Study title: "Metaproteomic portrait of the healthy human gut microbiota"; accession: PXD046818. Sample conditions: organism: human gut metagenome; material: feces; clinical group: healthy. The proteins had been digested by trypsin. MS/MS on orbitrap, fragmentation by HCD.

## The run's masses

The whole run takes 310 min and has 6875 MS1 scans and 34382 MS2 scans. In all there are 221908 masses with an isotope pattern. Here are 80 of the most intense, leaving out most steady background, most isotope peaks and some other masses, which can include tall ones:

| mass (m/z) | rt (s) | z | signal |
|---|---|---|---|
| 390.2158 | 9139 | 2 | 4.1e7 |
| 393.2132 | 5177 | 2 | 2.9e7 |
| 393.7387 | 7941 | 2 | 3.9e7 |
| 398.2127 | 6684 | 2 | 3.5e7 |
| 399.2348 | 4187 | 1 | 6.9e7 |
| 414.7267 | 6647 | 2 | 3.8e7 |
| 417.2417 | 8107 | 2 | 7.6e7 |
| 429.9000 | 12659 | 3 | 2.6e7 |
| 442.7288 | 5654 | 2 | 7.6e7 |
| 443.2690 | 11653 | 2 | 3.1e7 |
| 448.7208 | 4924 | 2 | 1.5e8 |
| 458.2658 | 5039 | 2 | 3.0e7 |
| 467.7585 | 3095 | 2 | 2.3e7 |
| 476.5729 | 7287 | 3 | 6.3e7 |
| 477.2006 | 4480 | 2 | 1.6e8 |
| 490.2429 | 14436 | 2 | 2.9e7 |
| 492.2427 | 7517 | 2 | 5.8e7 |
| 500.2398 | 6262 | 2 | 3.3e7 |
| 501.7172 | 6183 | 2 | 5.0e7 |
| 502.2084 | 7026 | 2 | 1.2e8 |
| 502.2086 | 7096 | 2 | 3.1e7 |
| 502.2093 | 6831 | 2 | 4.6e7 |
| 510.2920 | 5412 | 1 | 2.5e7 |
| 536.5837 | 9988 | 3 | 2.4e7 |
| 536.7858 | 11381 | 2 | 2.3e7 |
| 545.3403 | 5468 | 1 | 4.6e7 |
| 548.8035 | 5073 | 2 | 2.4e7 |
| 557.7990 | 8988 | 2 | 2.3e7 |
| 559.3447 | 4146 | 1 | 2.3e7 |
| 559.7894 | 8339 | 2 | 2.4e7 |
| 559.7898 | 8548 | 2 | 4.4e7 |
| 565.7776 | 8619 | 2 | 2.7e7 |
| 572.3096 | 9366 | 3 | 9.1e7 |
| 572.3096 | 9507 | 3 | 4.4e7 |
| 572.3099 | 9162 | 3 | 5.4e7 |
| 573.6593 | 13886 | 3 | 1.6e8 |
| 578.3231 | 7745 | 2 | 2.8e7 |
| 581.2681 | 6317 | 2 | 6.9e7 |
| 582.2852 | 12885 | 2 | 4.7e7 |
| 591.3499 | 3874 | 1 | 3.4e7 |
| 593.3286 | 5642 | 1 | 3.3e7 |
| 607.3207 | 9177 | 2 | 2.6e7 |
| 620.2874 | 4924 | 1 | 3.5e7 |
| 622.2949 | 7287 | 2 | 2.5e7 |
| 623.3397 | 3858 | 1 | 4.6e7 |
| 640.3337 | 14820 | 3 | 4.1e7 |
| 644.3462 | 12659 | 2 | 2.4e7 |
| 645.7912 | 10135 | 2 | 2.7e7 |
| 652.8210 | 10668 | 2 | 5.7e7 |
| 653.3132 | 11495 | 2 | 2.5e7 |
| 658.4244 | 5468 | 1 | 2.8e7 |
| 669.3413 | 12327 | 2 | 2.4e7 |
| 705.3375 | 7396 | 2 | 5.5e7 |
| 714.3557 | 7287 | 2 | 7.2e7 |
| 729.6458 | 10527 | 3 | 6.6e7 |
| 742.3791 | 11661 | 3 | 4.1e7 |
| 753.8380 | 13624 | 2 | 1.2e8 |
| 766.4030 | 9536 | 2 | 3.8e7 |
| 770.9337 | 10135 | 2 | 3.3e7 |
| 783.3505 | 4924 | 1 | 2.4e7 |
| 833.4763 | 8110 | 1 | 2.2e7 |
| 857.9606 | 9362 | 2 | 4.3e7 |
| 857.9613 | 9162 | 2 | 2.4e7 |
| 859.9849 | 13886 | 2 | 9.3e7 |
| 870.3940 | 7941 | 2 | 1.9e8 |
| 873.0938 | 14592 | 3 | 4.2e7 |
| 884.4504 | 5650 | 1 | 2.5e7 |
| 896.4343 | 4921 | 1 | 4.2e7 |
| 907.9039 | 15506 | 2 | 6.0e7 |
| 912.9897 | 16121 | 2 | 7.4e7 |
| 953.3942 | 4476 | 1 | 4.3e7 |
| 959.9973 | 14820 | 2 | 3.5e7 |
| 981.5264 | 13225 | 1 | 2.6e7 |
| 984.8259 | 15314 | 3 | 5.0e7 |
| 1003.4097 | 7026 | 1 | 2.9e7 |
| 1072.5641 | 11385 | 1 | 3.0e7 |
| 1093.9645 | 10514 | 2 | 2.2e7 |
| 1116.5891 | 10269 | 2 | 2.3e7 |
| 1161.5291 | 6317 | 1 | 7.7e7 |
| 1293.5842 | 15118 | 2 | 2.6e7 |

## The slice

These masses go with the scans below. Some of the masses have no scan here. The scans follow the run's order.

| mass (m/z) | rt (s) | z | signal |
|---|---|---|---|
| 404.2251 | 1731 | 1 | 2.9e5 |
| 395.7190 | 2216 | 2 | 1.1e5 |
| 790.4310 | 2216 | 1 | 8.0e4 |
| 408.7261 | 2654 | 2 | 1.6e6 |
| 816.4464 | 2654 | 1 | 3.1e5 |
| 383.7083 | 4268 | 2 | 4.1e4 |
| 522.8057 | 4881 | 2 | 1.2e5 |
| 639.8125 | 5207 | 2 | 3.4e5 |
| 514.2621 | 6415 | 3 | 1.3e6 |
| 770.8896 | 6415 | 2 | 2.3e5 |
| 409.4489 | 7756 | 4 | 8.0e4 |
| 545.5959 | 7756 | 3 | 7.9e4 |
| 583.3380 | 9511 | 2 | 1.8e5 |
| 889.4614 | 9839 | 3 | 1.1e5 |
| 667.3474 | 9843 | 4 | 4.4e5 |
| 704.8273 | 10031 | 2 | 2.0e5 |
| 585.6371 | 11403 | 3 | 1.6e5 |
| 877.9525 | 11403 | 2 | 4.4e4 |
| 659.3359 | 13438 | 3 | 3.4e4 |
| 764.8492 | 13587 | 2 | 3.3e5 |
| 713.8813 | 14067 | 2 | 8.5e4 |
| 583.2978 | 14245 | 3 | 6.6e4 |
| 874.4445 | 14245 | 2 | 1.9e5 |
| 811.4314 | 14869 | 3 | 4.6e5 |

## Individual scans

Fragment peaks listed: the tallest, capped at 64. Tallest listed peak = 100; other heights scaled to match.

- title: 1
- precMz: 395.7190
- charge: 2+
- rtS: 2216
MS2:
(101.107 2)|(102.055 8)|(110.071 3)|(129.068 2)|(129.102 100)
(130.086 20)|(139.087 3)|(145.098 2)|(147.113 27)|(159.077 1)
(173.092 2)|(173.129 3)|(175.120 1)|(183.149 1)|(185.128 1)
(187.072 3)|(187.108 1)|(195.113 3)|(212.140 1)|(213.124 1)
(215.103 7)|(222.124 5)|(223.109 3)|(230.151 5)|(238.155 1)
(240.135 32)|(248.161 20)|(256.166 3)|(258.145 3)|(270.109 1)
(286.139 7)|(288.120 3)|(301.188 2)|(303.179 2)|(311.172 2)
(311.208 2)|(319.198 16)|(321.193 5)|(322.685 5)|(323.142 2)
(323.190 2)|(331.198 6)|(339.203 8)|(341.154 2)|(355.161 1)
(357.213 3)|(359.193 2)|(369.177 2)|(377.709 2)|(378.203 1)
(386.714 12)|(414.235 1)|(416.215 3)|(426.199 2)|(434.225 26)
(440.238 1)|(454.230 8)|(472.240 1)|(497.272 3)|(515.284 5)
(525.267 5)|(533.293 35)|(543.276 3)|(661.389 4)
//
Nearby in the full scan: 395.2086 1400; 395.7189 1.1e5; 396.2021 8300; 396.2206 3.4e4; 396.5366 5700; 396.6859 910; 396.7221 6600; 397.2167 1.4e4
Fragment matches:
- 101.107: K immonium
- 102.055: a(1)
- 129.102: y(1)-H2O
- 130.086: y(1)-NH3
- 145.098: internal AT-CO
- 147.113: y(1)
- 159.077: internal DA-CO
- 173.092: internal AT
- 187.072: internal DA
- 187.108: internal VD-CO
- 215.103: internal VD
- 230.151: a(2)
- 240.135: b(2)-H2O
- 248.161: y(2)
- 258.145: b(2)
- 270.109: internal DAT-H2O
- 286.139: internal VDA
- 288.120: internal DAT
- 301.188: y(3)-H2O
- 319.198: y(3)
- 322.685: y(6)-NH3++
- 331.198: y(6)++
- 339.203: b(3)-H2O
- 357.213: b(3)
- 386.714: prec-H2O++
- 414.235: internal KVDA
- 416.215: y(4)-H2O
- 434.225: y(4)
- 454.230: b(4)-H2O
- 472.240: b(4)
- 515.284: y(5)-H2O
- 525.267: b(5)-H2O
- 533.293: y(5)
- 543.276: b(5)
- 661.389: y(6)
Suggested sequence: EKVDATK (confidence 0.99)

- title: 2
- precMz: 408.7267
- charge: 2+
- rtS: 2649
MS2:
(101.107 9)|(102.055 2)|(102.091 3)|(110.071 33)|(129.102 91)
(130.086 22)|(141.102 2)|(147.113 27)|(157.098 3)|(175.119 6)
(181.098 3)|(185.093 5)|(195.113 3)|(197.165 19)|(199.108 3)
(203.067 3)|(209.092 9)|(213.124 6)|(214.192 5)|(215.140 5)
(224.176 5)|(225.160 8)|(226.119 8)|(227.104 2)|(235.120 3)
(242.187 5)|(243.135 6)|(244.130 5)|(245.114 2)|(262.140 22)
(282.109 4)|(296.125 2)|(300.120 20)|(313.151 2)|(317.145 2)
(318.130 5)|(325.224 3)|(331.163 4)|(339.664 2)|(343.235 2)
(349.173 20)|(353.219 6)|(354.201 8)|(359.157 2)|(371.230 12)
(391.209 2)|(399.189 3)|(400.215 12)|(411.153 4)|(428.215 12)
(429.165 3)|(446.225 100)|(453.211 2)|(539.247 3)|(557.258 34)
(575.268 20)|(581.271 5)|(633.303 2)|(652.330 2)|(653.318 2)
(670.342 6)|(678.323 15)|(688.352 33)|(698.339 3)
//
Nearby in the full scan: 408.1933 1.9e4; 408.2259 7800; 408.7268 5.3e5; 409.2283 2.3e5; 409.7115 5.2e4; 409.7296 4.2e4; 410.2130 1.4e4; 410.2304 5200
Fragment matches:
- 101.107: a(1)
- 102.055: E immonium
- 129.102: y(1)-H2O
- 130.086: y(1)-NH3
- 147.113: y(1)
- 157.098: internal PS-CO
- 185.093: internal PS
- 199.108: internal EP-CO
- 203.067: internal SD
- 209.092: internal EP-H2O
- 214.192: a(2)
- 215.140: internal LE-CO
- 224.176: b(2)-H2O
- 225.160: b(2)-NH3
- 227.104: internal EP
- 242.187: b(2)
- 243.135: internal LE
- 244.130: y(2)-H2O
- 245.114: y(2)-NH3
- 262.140: y(2)
- 282.109: internal PSD-H2O
- 300.120: internal PSD
- 331.163: y(3)-H2O
- 343.235: a(3)
- 349.173: y(3)
- 353.219: b(3)-H2O
- 354.201: b(3)-NH3
- 371.230: b(3)
- 400.215: prec-NH3++
- 428.215: y(4)-H2O
- 429.165: internal EPSD
- 446.225: y(4)
- 557.258: y(5)-H2O
- 575.268: y(5)
- 652.330: b(6)-H2O
- 653.318: b(6)-NH3
- 670.342: b(6)
- 688.352: y(6)
Suggested sequence: KLEPSDK (confidence 0.99)

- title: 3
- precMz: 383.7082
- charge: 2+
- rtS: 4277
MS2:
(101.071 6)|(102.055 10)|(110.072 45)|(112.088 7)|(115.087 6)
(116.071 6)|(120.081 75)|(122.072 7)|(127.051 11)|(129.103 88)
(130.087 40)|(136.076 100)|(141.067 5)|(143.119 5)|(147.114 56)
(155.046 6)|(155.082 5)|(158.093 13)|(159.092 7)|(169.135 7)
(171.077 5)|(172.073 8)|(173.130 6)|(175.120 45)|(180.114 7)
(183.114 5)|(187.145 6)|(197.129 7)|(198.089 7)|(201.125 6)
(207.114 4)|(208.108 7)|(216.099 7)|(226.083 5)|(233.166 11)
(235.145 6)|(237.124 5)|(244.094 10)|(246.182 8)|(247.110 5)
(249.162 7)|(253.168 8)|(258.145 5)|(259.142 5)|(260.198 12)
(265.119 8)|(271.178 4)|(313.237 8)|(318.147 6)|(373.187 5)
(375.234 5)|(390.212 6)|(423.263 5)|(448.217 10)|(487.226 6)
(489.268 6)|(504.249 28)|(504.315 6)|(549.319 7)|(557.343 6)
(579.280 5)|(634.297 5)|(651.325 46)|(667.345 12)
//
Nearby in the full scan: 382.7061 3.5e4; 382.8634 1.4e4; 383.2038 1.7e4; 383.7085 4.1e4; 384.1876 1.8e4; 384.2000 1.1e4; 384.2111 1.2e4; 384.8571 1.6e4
Fragment matches: nothing assigned
Suggested sequence: unknown

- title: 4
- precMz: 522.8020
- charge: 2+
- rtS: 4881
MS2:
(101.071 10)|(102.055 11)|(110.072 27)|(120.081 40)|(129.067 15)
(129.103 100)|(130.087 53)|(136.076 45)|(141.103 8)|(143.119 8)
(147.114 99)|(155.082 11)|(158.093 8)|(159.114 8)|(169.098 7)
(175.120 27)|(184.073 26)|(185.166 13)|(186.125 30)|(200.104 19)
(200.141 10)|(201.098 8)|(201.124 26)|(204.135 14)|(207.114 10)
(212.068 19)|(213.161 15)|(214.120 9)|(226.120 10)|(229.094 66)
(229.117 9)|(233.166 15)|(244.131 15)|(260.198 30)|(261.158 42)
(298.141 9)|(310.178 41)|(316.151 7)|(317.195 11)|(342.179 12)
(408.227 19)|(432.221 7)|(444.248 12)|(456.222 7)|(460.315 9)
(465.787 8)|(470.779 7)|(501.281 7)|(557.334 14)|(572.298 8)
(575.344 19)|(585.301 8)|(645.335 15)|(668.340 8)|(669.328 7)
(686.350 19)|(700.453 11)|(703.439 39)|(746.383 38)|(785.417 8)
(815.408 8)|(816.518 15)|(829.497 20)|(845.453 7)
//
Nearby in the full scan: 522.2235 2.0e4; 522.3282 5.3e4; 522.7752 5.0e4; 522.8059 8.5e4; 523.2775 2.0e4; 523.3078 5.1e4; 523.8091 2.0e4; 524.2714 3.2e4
Fragment matches:
- 129.103: y(1)-H2O
- 130.087: y(1)-NH3
- 147.114: y(1)
- 201.098: a(2)
- 212.068: b(2)-NH3
- 229.094: b(2)
- 260.198: y(2)
- 298.141: internal DTV-H2O
- 316.151: internal DTV
- 342.179: b(3)
- 444.248: internal KDTV
- 460.315: y(4)
- 465.787: y(8)++
- 557.334: y(5)-H2O
- 575.344: y(5)
- 585.301: b(5)
- 668.340: b(6)-H2O
- 669.328: b(6)-NH3
- 686.350: b(6)
- 703.439: y(6)
- 785.417: b(7)
- 816.518: y(7)
Suggested sequence: NNIKDTVIK (confidence 0.90)

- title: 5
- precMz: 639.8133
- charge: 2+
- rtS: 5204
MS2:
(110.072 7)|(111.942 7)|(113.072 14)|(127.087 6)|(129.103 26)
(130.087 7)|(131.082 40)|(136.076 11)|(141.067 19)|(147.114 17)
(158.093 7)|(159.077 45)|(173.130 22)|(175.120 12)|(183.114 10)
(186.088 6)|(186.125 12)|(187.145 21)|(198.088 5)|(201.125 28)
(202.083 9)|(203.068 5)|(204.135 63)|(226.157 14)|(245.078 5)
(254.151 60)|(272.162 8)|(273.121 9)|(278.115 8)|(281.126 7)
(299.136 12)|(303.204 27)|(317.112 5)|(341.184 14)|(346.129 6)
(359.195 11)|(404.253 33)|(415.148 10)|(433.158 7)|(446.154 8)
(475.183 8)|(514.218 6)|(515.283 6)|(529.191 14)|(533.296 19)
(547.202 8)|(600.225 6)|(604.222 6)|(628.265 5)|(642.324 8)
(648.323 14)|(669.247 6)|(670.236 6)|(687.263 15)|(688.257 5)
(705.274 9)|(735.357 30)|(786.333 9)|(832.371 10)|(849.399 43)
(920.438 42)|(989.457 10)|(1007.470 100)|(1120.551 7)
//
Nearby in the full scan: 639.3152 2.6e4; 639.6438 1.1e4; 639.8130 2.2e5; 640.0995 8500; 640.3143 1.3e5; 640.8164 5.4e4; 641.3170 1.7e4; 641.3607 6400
Fragment matches:
- 129.103: y(1)-H2O
- 130.087: y(1)-NH3
- 131.082: a(2)
- 141.067: b(2)-H2O
- 147.114: y(1)
- 158.093: internal AN-CO
- 159.077: b(2)
- 173.130: internal IS-CO
- 183.114: internal IS-H2O
- 186.088: internal AN
- 186.125: y(2)-H2O
- 201.125: internal IS
- 202.083: internal NS
- 203.068: internal SD
- 204.135: y(2)
- 245.078: internal DE
- 254.151: b(3)-H2O
- 272.162: b(3)
- 273.121: internal SAN
- 303.204: y(3)
- 317.112: internal NSD
- 341.184: b(4)-H2O
- 346.129: internal DET
- 359.195: b(4)
- 404.253: y(4)
- 433.158: internal SDET
- 446.154: internal NSDE
- 515.283: y(5)-H2O
- 533.296: y(5)
- 648.323: y(6)
- 735.357: y(7)
- 832.371: y(8)-NH3
- 849.399: y(8)
- 920.438: y(9)
- 989.457: y(10)-H2O
- 1007.470: y(10)
- 1120.551: y(11)
Suggested sequence: GTISANSDETVGK (confidence 0.99)

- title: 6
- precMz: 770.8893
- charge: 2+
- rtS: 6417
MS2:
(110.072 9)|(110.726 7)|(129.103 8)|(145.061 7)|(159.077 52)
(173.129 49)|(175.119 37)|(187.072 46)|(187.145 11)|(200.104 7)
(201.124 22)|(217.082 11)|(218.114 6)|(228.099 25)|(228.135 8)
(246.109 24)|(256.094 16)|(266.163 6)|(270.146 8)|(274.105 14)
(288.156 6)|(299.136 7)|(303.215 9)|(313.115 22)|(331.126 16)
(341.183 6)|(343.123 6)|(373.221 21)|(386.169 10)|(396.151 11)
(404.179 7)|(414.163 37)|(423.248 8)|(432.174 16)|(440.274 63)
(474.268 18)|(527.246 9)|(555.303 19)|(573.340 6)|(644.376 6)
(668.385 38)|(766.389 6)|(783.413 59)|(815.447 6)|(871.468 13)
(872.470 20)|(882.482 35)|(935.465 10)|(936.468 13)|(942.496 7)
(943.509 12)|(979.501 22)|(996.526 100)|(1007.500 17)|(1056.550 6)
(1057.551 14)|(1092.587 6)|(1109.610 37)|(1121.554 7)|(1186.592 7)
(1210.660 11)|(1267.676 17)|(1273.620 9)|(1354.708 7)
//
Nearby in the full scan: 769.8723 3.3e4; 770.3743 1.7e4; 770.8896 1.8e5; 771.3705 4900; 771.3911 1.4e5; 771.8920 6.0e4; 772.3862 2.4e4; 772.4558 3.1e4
Fragment matches:
- 110.072: H immonium
- 145.061: internal SG
- 159.077: a(2)
- 175.119: y(1)
- 187.072: b(2)
- 228.135: internal IN
- 246.109: a(3)
- 256.094: b(3)-H2O
- 266.163: internal HK
- 274.105: b(3)
- 303.215: y(2)
- 313.115: b(4)-H2O
- 331.126: b(4)
- 404.179: a(5)
- 414.163: b(5)-H2O
- 423.248: y(3)-NH3
- 432.174: b(5)
- 440.274: y(3)
- 527.246: b(6)-H2O
- 555.303: y(4)
- 668.385: y(5)
- 766.389: y(6)-NH3
- 783.413: y(6)
- 882.482: y(7)
- 979.501: y(8)-NH3
- 996.526: y(8)
- 1092.587: y(9)-NH3
- 1109.610: y(9)
- 1210.660: y(10)
- 1267.676: y(11)
- 1354.708: y(12)
Suggested sequence: DASGTINVDIDHKR (confidence 0.99)

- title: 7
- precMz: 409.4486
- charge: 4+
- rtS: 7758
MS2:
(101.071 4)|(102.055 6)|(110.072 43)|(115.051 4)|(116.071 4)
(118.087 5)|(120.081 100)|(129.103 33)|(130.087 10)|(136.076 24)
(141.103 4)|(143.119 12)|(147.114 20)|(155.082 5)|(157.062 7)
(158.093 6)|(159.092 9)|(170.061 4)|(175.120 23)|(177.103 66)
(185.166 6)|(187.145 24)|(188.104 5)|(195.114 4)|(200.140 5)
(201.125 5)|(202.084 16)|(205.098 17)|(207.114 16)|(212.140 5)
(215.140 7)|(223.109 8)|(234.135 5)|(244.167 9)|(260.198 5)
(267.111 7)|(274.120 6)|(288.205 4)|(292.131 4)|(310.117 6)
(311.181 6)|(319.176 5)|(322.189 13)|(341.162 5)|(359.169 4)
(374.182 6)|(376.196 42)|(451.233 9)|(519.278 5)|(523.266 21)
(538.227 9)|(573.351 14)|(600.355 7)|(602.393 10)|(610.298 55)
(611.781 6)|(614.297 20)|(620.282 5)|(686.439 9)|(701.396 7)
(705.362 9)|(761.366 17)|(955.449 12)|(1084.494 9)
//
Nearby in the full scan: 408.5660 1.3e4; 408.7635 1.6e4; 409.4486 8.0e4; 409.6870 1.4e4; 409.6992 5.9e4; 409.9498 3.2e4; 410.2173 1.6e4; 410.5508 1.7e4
Fragment matches:
- 102.055: E immonium
- 110.072: H immonium
- 120.081: F immonium
- 136.076: Y immonium
- 158.093: y(1)-NH3
- 175.120: y(1)
- 322.189: y(2)
- 451.233: y(3)
- 614.297: y(4)
- 761.366: y(5)
- 955.449: y(7)
- 1084.494: y(8)
Suggested sequence: VSNLHEGHFYEFR (confidence 0.99)

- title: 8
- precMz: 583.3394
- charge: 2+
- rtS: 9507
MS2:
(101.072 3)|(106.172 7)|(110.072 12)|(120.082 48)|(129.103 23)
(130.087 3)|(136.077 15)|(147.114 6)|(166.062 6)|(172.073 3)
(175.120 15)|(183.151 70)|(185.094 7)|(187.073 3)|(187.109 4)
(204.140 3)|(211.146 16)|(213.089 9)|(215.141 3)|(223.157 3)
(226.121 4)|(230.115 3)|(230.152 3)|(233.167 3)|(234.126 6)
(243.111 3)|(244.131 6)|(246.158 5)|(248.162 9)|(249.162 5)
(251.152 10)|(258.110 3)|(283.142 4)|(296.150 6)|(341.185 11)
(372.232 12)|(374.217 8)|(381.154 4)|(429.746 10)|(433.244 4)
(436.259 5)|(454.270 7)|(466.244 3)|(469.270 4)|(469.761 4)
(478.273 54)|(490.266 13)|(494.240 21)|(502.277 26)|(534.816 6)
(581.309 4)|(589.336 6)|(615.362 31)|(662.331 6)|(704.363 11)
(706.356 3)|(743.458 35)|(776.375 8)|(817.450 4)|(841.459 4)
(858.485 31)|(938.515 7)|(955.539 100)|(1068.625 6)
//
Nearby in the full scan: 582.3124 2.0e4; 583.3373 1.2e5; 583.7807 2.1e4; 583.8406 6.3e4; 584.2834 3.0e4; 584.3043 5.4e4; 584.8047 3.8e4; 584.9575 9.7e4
Fragment matches:
- 101.072: Q immonium
- 175.120: y(1)
- 183.151: a(2)
- 185.094: internal PD-CO
- 211.146: b(2)
- 213.089: internal PD
- 244.131: internal DK
- 246.158: y(2)
- 341.185: internal PDK
- 372.232: y(6)++
- 374.217: y(3)
- 429.746: y(7)++
- 454.270: internal LPDK
- 469.270: y(8)-H2O++
- 469.761: y(8)-NH3++
- 478.273: y(8)++
- 502.277: y(4)
- 534.816: y(9)++
- 615.362: y(5)
- 743.458: y(6)
- 841.459: y(7)-NH3
- 858.485: y(7)
- 938.515: y(8)-NH3
- 955.539: y(8)
- 1068.625: y(9)
Suggested sequence: PLPDKLQQAR (confidence 0.99)

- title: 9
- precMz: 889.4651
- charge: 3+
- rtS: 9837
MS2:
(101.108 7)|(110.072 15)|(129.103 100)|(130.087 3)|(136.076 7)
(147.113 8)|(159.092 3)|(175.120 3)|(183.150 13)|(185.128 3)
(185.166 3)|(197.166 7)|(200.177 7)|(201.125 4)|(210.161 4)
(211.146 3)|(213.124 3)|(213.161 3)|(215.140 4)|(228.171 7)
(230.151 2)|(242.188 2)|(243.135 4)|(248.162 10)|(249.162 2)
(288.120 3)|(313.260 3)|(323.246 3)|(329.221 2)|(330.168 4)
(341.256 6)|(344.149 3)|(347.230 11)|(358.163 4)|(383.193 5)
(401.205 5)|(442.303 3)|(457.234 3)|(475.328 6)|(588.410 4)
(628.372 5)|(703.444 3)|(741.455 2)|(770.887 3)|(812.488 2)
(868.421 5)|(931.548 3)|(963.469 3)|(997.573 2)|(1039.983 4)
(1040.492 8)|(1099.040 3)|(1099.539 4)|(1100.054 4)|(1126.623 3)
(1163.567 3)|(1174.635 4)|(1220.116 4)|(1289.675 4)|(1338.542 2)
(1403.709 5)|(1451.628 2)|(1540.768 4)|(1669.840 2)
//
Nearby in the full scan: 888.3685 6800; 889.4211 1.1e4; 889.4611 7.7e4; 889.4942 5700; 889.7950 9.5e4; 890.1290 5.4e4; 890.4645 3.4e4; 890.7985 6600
Fragment matches:
- 101.108: a(1)
- 110.072: H immonium
- 129.103: y(1)-H2O
- 130.087: y(1)-NH3
- 147.113: y(1)
- 185.128: internal AI
- 185.166: internal VL-CO
- 200.177: a(2)
- 201.125: internal VT
- 210.161: b(2)-H2O
- 211.146: b(2)-NH3
- 213.161: internal VL
- 215.140: internal LE-CO
- 228.171: b(2)
- 230.151: y(2)-H2O
- 242.188: internal LK
- 243.135: internal LE
- 248.162: y(2)
- 288.120: internal ESA
- 313.260: a(3)
- 323.246: b(3)-H2O
- 329.221: y(3)-H2O
- 330.168: internal LES
- 341.256: b(3)
- 344.149: internal DID
- 347.230: y(3)
- 401.205: internal LESA
- 442.303: internal LKVT
- 457.234: internal IDDL
- 475.328: y(4)
- 588.410: y(5)
- 628.372: b(6)
- 703.444: y(6)
- 741.455: b(7)
- 770.887: y(14)++
- 812.488: b(8)
- 868.421: b(17)++
- 931.548: y(8)
- 963.469: y(18)++
- 997.573: b(10)
- 1039.983: b(20)++
- 1040.492: b(20)++ isotope
- 1099.040: y(21)++
- 1099.539: y(21)++ isotope
- 1126.623: b(11)
- 1163.567: y(22)++
- 1174.635: y(11)
- 1220.116: y(23)++
- 1289.675: y(12)
- 1403.709: y(13)
- 1540.768: y(14)
Suggested sequence: KVLESAIANAEHNDGADIDDLKVTK (confidence 0.99)

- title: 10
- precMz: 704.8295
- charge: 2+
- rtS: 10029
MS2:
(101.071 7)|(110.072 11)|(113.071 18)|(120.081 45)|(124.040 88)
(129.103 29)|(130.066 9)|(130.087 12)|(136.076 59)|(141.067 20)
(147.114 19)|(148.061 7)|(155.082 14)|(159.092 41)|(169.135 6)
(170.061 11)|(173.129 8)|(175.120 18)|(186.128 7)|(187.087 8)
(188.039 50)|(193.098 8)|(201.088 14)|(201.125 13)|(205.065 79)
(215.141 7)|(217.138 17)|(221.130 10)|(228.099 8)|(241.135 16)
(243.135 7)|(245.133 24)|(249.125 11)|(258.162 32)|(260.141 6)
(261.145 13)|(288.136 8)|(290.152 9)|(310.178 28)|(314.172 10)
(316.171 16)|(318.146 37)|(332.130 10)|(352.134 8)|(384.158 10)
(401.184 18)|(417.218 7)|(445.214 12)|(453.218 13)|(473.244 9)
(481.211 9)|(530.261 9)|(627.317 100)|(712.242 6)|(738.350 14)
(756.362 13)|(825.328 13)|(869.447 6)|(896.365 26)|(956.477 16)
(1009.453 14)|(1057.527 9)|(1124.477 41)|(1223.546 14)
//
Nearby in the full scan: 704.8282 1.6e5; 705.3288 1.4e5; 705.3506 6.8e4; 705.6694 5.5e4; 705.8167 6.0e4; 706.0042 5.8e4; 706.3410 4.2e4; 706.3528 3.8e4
Fragment matches:
- 120.081: F immonium
- 129.103: y(1)-H2O
- 130.087: y(1)-NH3
- 136.076: Y immonium
- 141.067: b(2)-CH4SO
- 147.114: y(1)
- 205.065: b(2)
- 288.136: b(3)-CH4SO
- 310.178: y(2)
- 318.146: internal PGY
- 352.134: b(3)
- 384.158: internal GYY
- 473.244: y(3)
- 481.211: internal PGYY
- 530.261: y(4)
- 627.317: y(5)
- 738.350: y(6)-H2O
- 756.362: y(6)
- 869.447: y(7)
- 956.477: y(8)
- 1057.527: y(9)
Suggested sequence: GM(ox)FTSIEPGYYK (confidence 0.99)

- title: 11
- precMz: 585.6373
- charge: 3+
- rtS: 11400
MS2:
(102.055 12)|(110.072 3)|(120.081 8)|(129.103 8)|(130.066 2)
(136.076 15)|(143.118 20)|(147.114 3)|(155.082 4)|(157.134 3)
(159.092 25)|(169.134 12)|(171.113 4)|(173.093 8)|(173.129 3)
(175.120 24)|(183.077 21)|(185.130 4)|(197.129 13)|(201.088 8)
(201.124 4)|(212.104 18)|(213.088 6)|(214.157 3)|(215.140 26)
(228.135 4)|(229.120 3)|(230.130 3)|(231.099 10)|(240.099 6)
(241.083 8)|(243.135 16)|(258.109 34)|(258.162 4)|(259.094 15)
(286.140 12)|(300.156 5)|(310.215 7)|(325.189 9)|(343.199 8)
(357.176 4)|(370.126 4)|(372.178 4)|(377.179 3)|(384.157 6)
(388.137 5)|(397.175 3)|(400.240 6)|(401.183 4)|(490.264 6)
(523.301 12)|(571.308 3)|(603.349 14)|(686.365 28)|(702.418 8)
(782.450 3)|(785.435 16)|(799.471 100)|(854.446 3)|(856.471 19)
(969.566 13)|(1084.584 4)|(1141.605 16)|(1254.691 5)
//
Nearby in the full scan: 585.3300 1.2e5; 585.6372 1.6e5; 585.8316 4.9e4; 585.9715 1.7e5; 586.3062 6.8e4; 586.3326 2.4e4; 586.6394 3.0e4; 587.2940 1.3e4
Fragment matches:
- 102.055: E immonium
- 136.076: Y immonium
- 175.120: y(1)
- 215.140: a(2)
- 243.135: b(2)
- 286.140: internal LGD
- 300.156: internal ELG
- 357.176: internal GDLA
- 370.126: internal EEE-H2O
- 372.178: b(3)
- 384.157: internal YGY
- 388.137: internal EEE
- 523.301: y(4)
- 571.308: y(10)++
- 686.365: y(5)
- 785.435: y(6)
- 856.471: y(7)
- 1084.584: y(9)
- 1141.605: y(10)
- 1254.691: y(11)
Suggested sequence: IEEELGDLAVYGYKR (confidence 0.99)

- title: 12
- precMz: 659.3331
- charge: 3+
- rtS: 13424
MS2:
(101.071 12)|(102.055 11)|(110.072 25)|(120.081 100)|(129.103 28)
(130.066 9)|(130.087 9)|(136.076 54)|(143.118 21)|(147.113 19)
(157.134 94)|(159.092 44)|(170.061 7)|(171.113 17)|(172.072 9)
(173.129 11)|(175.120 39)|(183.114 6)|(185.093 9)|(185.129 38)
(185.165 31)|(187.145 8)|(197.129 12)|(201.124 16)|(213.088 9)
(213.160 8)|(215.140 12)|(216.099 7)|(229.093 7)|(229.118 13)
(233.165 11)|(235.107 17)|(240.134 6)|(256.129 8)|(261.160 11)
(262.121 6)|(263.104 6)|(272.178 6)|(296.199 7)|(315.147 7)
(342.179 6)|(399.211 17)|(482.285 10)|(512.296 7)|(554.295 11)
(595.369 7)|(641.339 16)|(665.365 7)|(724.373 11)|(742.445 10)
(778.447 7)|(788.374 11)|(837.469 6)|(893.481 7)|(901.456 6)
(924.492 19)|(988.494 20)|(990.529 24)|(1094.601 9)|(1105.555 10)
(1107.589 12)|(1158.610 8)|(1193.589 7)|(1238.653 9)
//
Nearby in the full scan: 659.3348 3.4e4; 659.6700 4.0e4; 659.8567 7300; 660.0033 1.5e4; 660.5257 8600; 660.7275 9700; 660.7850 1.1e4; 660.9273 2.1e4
Fragment matches:
- 102.055: E immonium
- 110.072: H immonium
- 120.081: F immonium
- 157.134: a(2)
- 175.120: y(1)
- 185.129: b(2)
- 399.211: y(3)
- 512.296: y(4)
- 641.339: y(5)
- 724.373: y(6)-CH4SO
- 788.374: y(6)
- 901.456: y(7)
- 924.492: y(8)-CH4SO
- 1094.601: y(10)-CH4SO
- 1238.653: y(12)-CH4SO
Suggested sequence: AILDFNGSGLSLM(ox)EISHR (confidence 0.99)

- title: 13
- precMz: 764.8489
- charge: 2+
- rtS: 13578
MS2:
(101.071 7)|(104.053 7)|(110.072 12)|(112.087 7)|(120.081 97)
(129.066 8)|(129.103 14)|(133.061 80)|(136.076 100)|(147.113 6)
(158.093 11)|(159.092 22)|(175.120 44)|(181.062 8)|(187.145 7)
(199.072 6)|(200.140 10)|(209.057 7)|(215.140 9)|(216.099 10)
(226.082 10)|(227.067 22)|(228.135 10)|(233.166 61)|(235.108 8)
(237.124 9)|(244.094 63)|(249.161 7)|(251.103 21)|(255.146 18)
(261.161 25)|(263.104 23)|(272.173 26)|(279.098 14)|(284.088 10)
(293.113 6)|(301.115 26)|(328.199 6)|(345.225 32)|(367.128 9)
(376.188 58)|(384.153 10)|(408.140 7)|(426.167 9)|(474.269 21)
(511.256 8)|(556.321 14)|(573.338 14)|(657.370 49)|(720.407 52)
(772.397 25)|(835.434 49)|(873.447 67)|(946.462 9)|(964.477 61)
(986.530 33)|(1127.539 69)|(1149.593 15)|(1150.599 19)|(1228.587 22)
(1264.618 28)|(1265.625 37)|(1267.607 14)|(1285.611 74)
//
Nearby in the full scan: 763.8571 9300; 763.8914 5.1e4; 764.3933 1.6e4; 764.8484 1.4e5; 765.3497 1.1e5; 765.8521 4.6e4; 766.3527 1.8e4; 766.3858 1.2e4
Fragment matches:
- 101.071: Q immonium
- 112.087: R-NH3 immonium
- 120.081: F immonium
- 136.076: Y immonium
- 158.093: y(1)-NH3
- 175.120: y(1)
- 216.099: a(2)
- 226.082: b(2)-H2O
- 227.067: b(2)-NH3
- 235.108: internal DF-CO
- 244.094: b(2)
- 263.104: internal DF
- 284.088: b(3)-NH3
- 293.113: internal YE
- 301.115: b(3)
- 328.199: y(3)-NH3
- 345.225: y(3)
- 376.188: internal FVE
- 384.153: b(4)-H2O
- 408.140: internal YED
- 474.269: y(4)
- 573.338: y(5)
- 720.407: y(6)
- 835.434: y(7)
- 946.462: y(8)-H2O
- 964.477: y(8)
- 1127.539: y(9)
- 1228.587: y(10)
- 1267.607: y(11)-H2O
- 1285.611: y(11)
Suggested sequence: DQGTYEDFVEGLR (confidence 0.99)

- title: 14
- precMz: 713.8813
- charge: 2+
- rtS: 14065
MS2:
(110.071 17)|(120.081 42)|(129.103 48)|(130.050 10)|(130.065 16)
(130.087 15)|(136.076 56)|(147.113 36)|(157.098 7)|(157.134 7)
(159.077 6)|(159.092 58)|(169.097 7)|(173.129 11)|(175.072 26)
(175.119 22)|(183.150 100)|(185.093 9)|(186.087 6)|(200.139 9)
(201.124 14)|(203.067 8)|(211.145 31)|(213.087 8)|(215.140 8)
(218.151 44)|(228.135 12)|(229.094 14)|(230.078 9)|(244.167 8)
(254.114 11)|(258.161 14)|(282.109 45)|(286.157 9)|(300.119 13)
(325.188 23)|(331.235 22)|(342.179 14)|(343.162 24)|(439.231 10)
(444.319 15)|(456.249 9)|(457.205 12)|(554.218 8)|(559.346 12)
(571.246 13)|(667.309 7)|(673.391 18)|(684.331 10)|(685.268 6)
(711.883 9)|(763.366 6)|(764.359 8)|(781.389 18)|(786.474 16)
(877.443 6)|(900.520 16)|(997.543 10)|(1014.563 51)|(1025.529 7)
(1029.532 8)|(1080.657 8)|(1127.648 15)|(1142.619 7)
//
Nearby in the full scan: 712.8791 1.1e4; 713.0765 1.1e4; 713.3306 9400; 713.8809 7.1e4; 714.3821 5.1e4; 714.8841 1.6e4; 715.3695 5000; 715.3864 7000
Fragment matches:
- 129.103: y(1)-H2O
- 130.087: y(1)-NH3
- 147.113: y(1)
- 175.072: a(2)
- 200.139: y(2)-H2O
- 201.124: y(2)-NH3
- 203.067: b(2)
- 218.151: y(2)
- 282.109: b(3)-H2O
- 300.119: b(3)
- 325.188: internal PIN
- 331.235: y(3)
- 342.179: internal INN
- 343.162: internal LND
- 439.231: internal PINN
- 444.319: y(4)
- 456.249: internal LNDL
- 457.205: internal NLND
- 559.346: y(5)
- 673.391: y(6)
- 786.474: y(7)
- 900.520: y(8)
- 997.543: y(9)-NH3
- 1014.563: y(9)
- 1127.648: y(10)
Suggested sequence: DSPINNLNDLLAK (confidence 0.99)

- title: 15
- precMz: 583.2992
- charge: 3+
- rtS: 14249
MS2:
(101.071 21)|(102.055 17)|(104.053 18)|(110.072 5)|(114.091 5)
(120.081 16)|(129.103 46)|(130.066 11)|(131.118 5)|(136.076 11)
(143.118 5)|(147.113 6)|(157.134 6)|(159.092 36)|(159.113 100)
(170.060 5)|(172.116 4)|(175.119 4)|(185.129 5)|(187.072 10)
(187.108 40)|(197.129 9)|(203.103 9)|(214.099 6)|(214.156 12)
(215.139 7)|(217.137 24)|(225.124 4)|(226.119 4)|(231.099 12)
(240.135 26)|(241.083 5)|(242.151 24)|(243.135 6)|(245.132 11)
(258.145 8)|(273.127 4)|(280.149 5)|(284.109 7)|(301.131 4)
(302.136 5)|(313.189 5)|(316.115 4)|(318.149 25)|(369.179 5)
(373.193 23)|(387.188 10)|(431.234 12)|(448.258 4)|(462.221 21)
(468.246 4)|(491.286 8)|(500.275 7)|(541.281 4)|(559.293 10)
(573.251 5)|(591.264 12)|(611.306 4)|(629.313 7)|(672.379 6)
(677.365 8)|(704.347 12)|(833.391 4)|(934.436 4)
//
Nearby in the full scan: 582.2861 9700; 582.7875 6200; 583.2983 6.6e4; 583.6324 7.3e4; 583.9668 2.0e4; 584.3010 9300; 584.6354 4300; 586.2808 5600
Fragment matches:
- 101.071: Q immonium
- 102.055: E immonium
- 104.053: M immonium
- 159.113: a(2)
- 187.072: y(2)-H2O
- 187.108: b(2)
- 302.136: internal ATE
- 313.189: internal QIA
- 316.115: y(3)-H2O
- 318.149: b(3)
- 369.179: internal EKE-H2O
- 373.193: internal MLQ
- 387.188: internal EKE
- 431.234: b(4)
- 462.221: y(4)
- 500.275: internal ELEK
- 541.281: b(5)-H2O
- 559.293: b(5)
- 573.251: y(5)-H2O
- 591.264: y(5)
- 672.379: b(6)
- 704.347: y(6)
- 833.391: y(7)
- 934.436: y(8)
Suggested sequence: SVMLQIAATELEKEEG (confidence 0.99)

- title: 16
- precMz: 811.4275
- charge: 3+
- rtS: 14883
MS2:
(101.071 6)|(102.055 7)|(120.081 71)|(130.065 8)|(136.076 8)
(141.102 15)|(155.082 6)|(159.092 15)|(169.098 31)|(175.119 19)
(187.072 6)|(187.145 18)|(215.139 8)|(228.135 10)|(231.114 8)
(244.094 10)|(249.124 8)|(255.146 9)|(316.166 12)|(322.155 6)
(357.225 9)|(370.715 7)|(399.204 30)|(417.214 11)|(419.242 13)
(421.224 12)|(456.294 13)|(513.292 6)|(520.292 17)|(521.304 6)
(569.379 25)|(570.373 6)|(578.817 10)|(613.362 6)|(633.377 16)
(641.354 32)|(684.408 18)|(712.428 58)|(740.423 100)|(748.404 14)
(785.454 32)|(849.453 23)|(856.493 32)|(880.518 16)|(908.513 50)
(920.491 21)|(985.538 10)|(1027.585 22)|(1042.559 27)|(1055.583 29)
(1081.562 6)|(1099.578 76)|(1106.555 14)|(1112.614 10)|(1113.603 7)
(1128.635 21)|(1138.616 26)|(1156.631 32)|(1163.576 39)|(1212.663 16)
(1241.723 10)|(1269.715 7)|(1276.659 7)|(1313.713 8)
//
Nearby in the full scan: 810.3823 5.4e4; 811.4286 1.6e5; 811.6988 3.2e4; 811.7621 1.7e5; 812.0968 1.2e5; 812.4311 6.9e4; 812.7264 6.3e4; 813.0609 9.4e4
Fragment matches:
- 101.071: Q immonium
- 102.055: E immonium
- 120.081: F immonium
- 141.102: internal PA-CO
- 159.092: W immonium
- 169.098: internal PA
- 175.119: y(1)
- 187.072: internal GE
- 187.145: internal TL-CO
- 215.139: internal TL
- 228.135: internal QV
- 231.114: internal FT-H2O
- 244.094: internal GGE
- 249.124: internal FT
- 316.166: internal PAF
- 322.155: y(2)
- 357.225: y(3)-CH4SO
- 370.715: b(6)++
- 417.214: internal PAFT
- 419.242: b(7)++
- 421.224: y(3)
- 456.294: y(4)-CH4SO
- 513.292: b(4)
- 520.292: y(4)
- 569.379: y(5)-CH4SO
- 578.817: b(10)++
- 613.362: a(5)
- 633.377: y(5)
- 641.354: b(5)
- 684.408: y(6)-CH4SO
- 712.428: a(6)
- 740.423: b(6)
- 748.404: y(6)
- 785.454: y(7)-CH4SO
- 849.453: y(7)
- 856.493: y(8)-CH4SO
- 880.518: a(8)
- 908.513: b(8)
- 920.491: y(8)
- 985.538: y(9)-CH4SO
- 1027.585: a(9)
- 1042.559: y(10)-CH4SO
- 1055.583: b(9)
- 1099.578: y(11)-CH4SO
- 1106.555: y(10)
- 1128.635: a(10)
- 1138.616: b(10)-H2O
- 1156.631: b(10)
- 1163.576: y(11)
- 1212.663: y(12)-CH4SO
- 1241.723: a(11)
- 1269.715: b(11)
- 1276.659: y(12)
- 1313.713: y(13)-CH4SO
Suggested sequence: LRGWQVPAFTLGGEATDIVVM(ox)R (confidence 0.99)

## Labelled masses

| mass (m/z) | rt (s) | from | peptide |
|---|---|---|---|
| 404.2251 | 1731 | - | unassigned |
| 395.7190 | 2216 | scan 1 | EKVDATK |
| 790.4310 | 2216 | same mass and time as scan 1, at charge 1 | EKVDATK |
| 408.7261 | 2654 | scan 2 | KLEPSDK |
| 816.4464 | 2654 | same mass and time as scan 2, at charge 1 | KLEPSDK |
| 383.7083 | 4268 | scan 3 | unassigned |
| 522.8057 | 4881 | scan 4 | NNIKDTVIK |
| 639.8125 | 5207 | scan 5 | GTISANSDETVGK |
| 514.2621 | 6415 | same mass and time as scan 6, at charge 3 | DASGTINVDIDHKR |
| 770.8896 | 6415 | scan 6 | DASGTINVDIDHKR |
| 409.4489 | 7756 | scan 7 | VSNLHEGHFYEFR |
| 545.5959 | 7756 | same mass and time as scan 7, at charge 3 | VSNLHEGHFYEFR |
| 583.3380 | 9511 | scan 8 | PLPDKLQQAR |
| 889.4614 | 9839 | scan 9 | KVLESAIANAEHNDGADIDDLKVTK |
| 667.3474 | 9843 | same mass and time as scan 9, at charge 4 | KVLESAIANAEHNDGADIDDLKVTK |
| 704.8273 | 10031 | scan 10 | GM(ox)FTSIEPGYYK |
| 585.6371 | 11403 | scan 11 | IEEELGDLAVYGYKR |
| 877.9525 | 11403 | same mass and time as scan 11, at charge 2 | IEEELGDLAVYGYKR |
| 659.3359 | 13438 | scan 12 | AILDFNGSGLSLM(ox)EISHR |
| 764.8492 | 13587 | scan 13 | DQGTYEDFVEGLR |
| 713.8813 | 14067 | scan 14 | DSPINNLNDLLAK |
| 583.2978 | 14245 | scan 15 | SVMLQIAATELEKEEG |
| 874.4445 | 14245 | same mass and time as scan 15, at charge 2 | SVMLQIAATELEKEEG |
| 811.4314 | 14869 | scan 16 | LRGWQVPAFTLGGEATDIVVM(ox)R |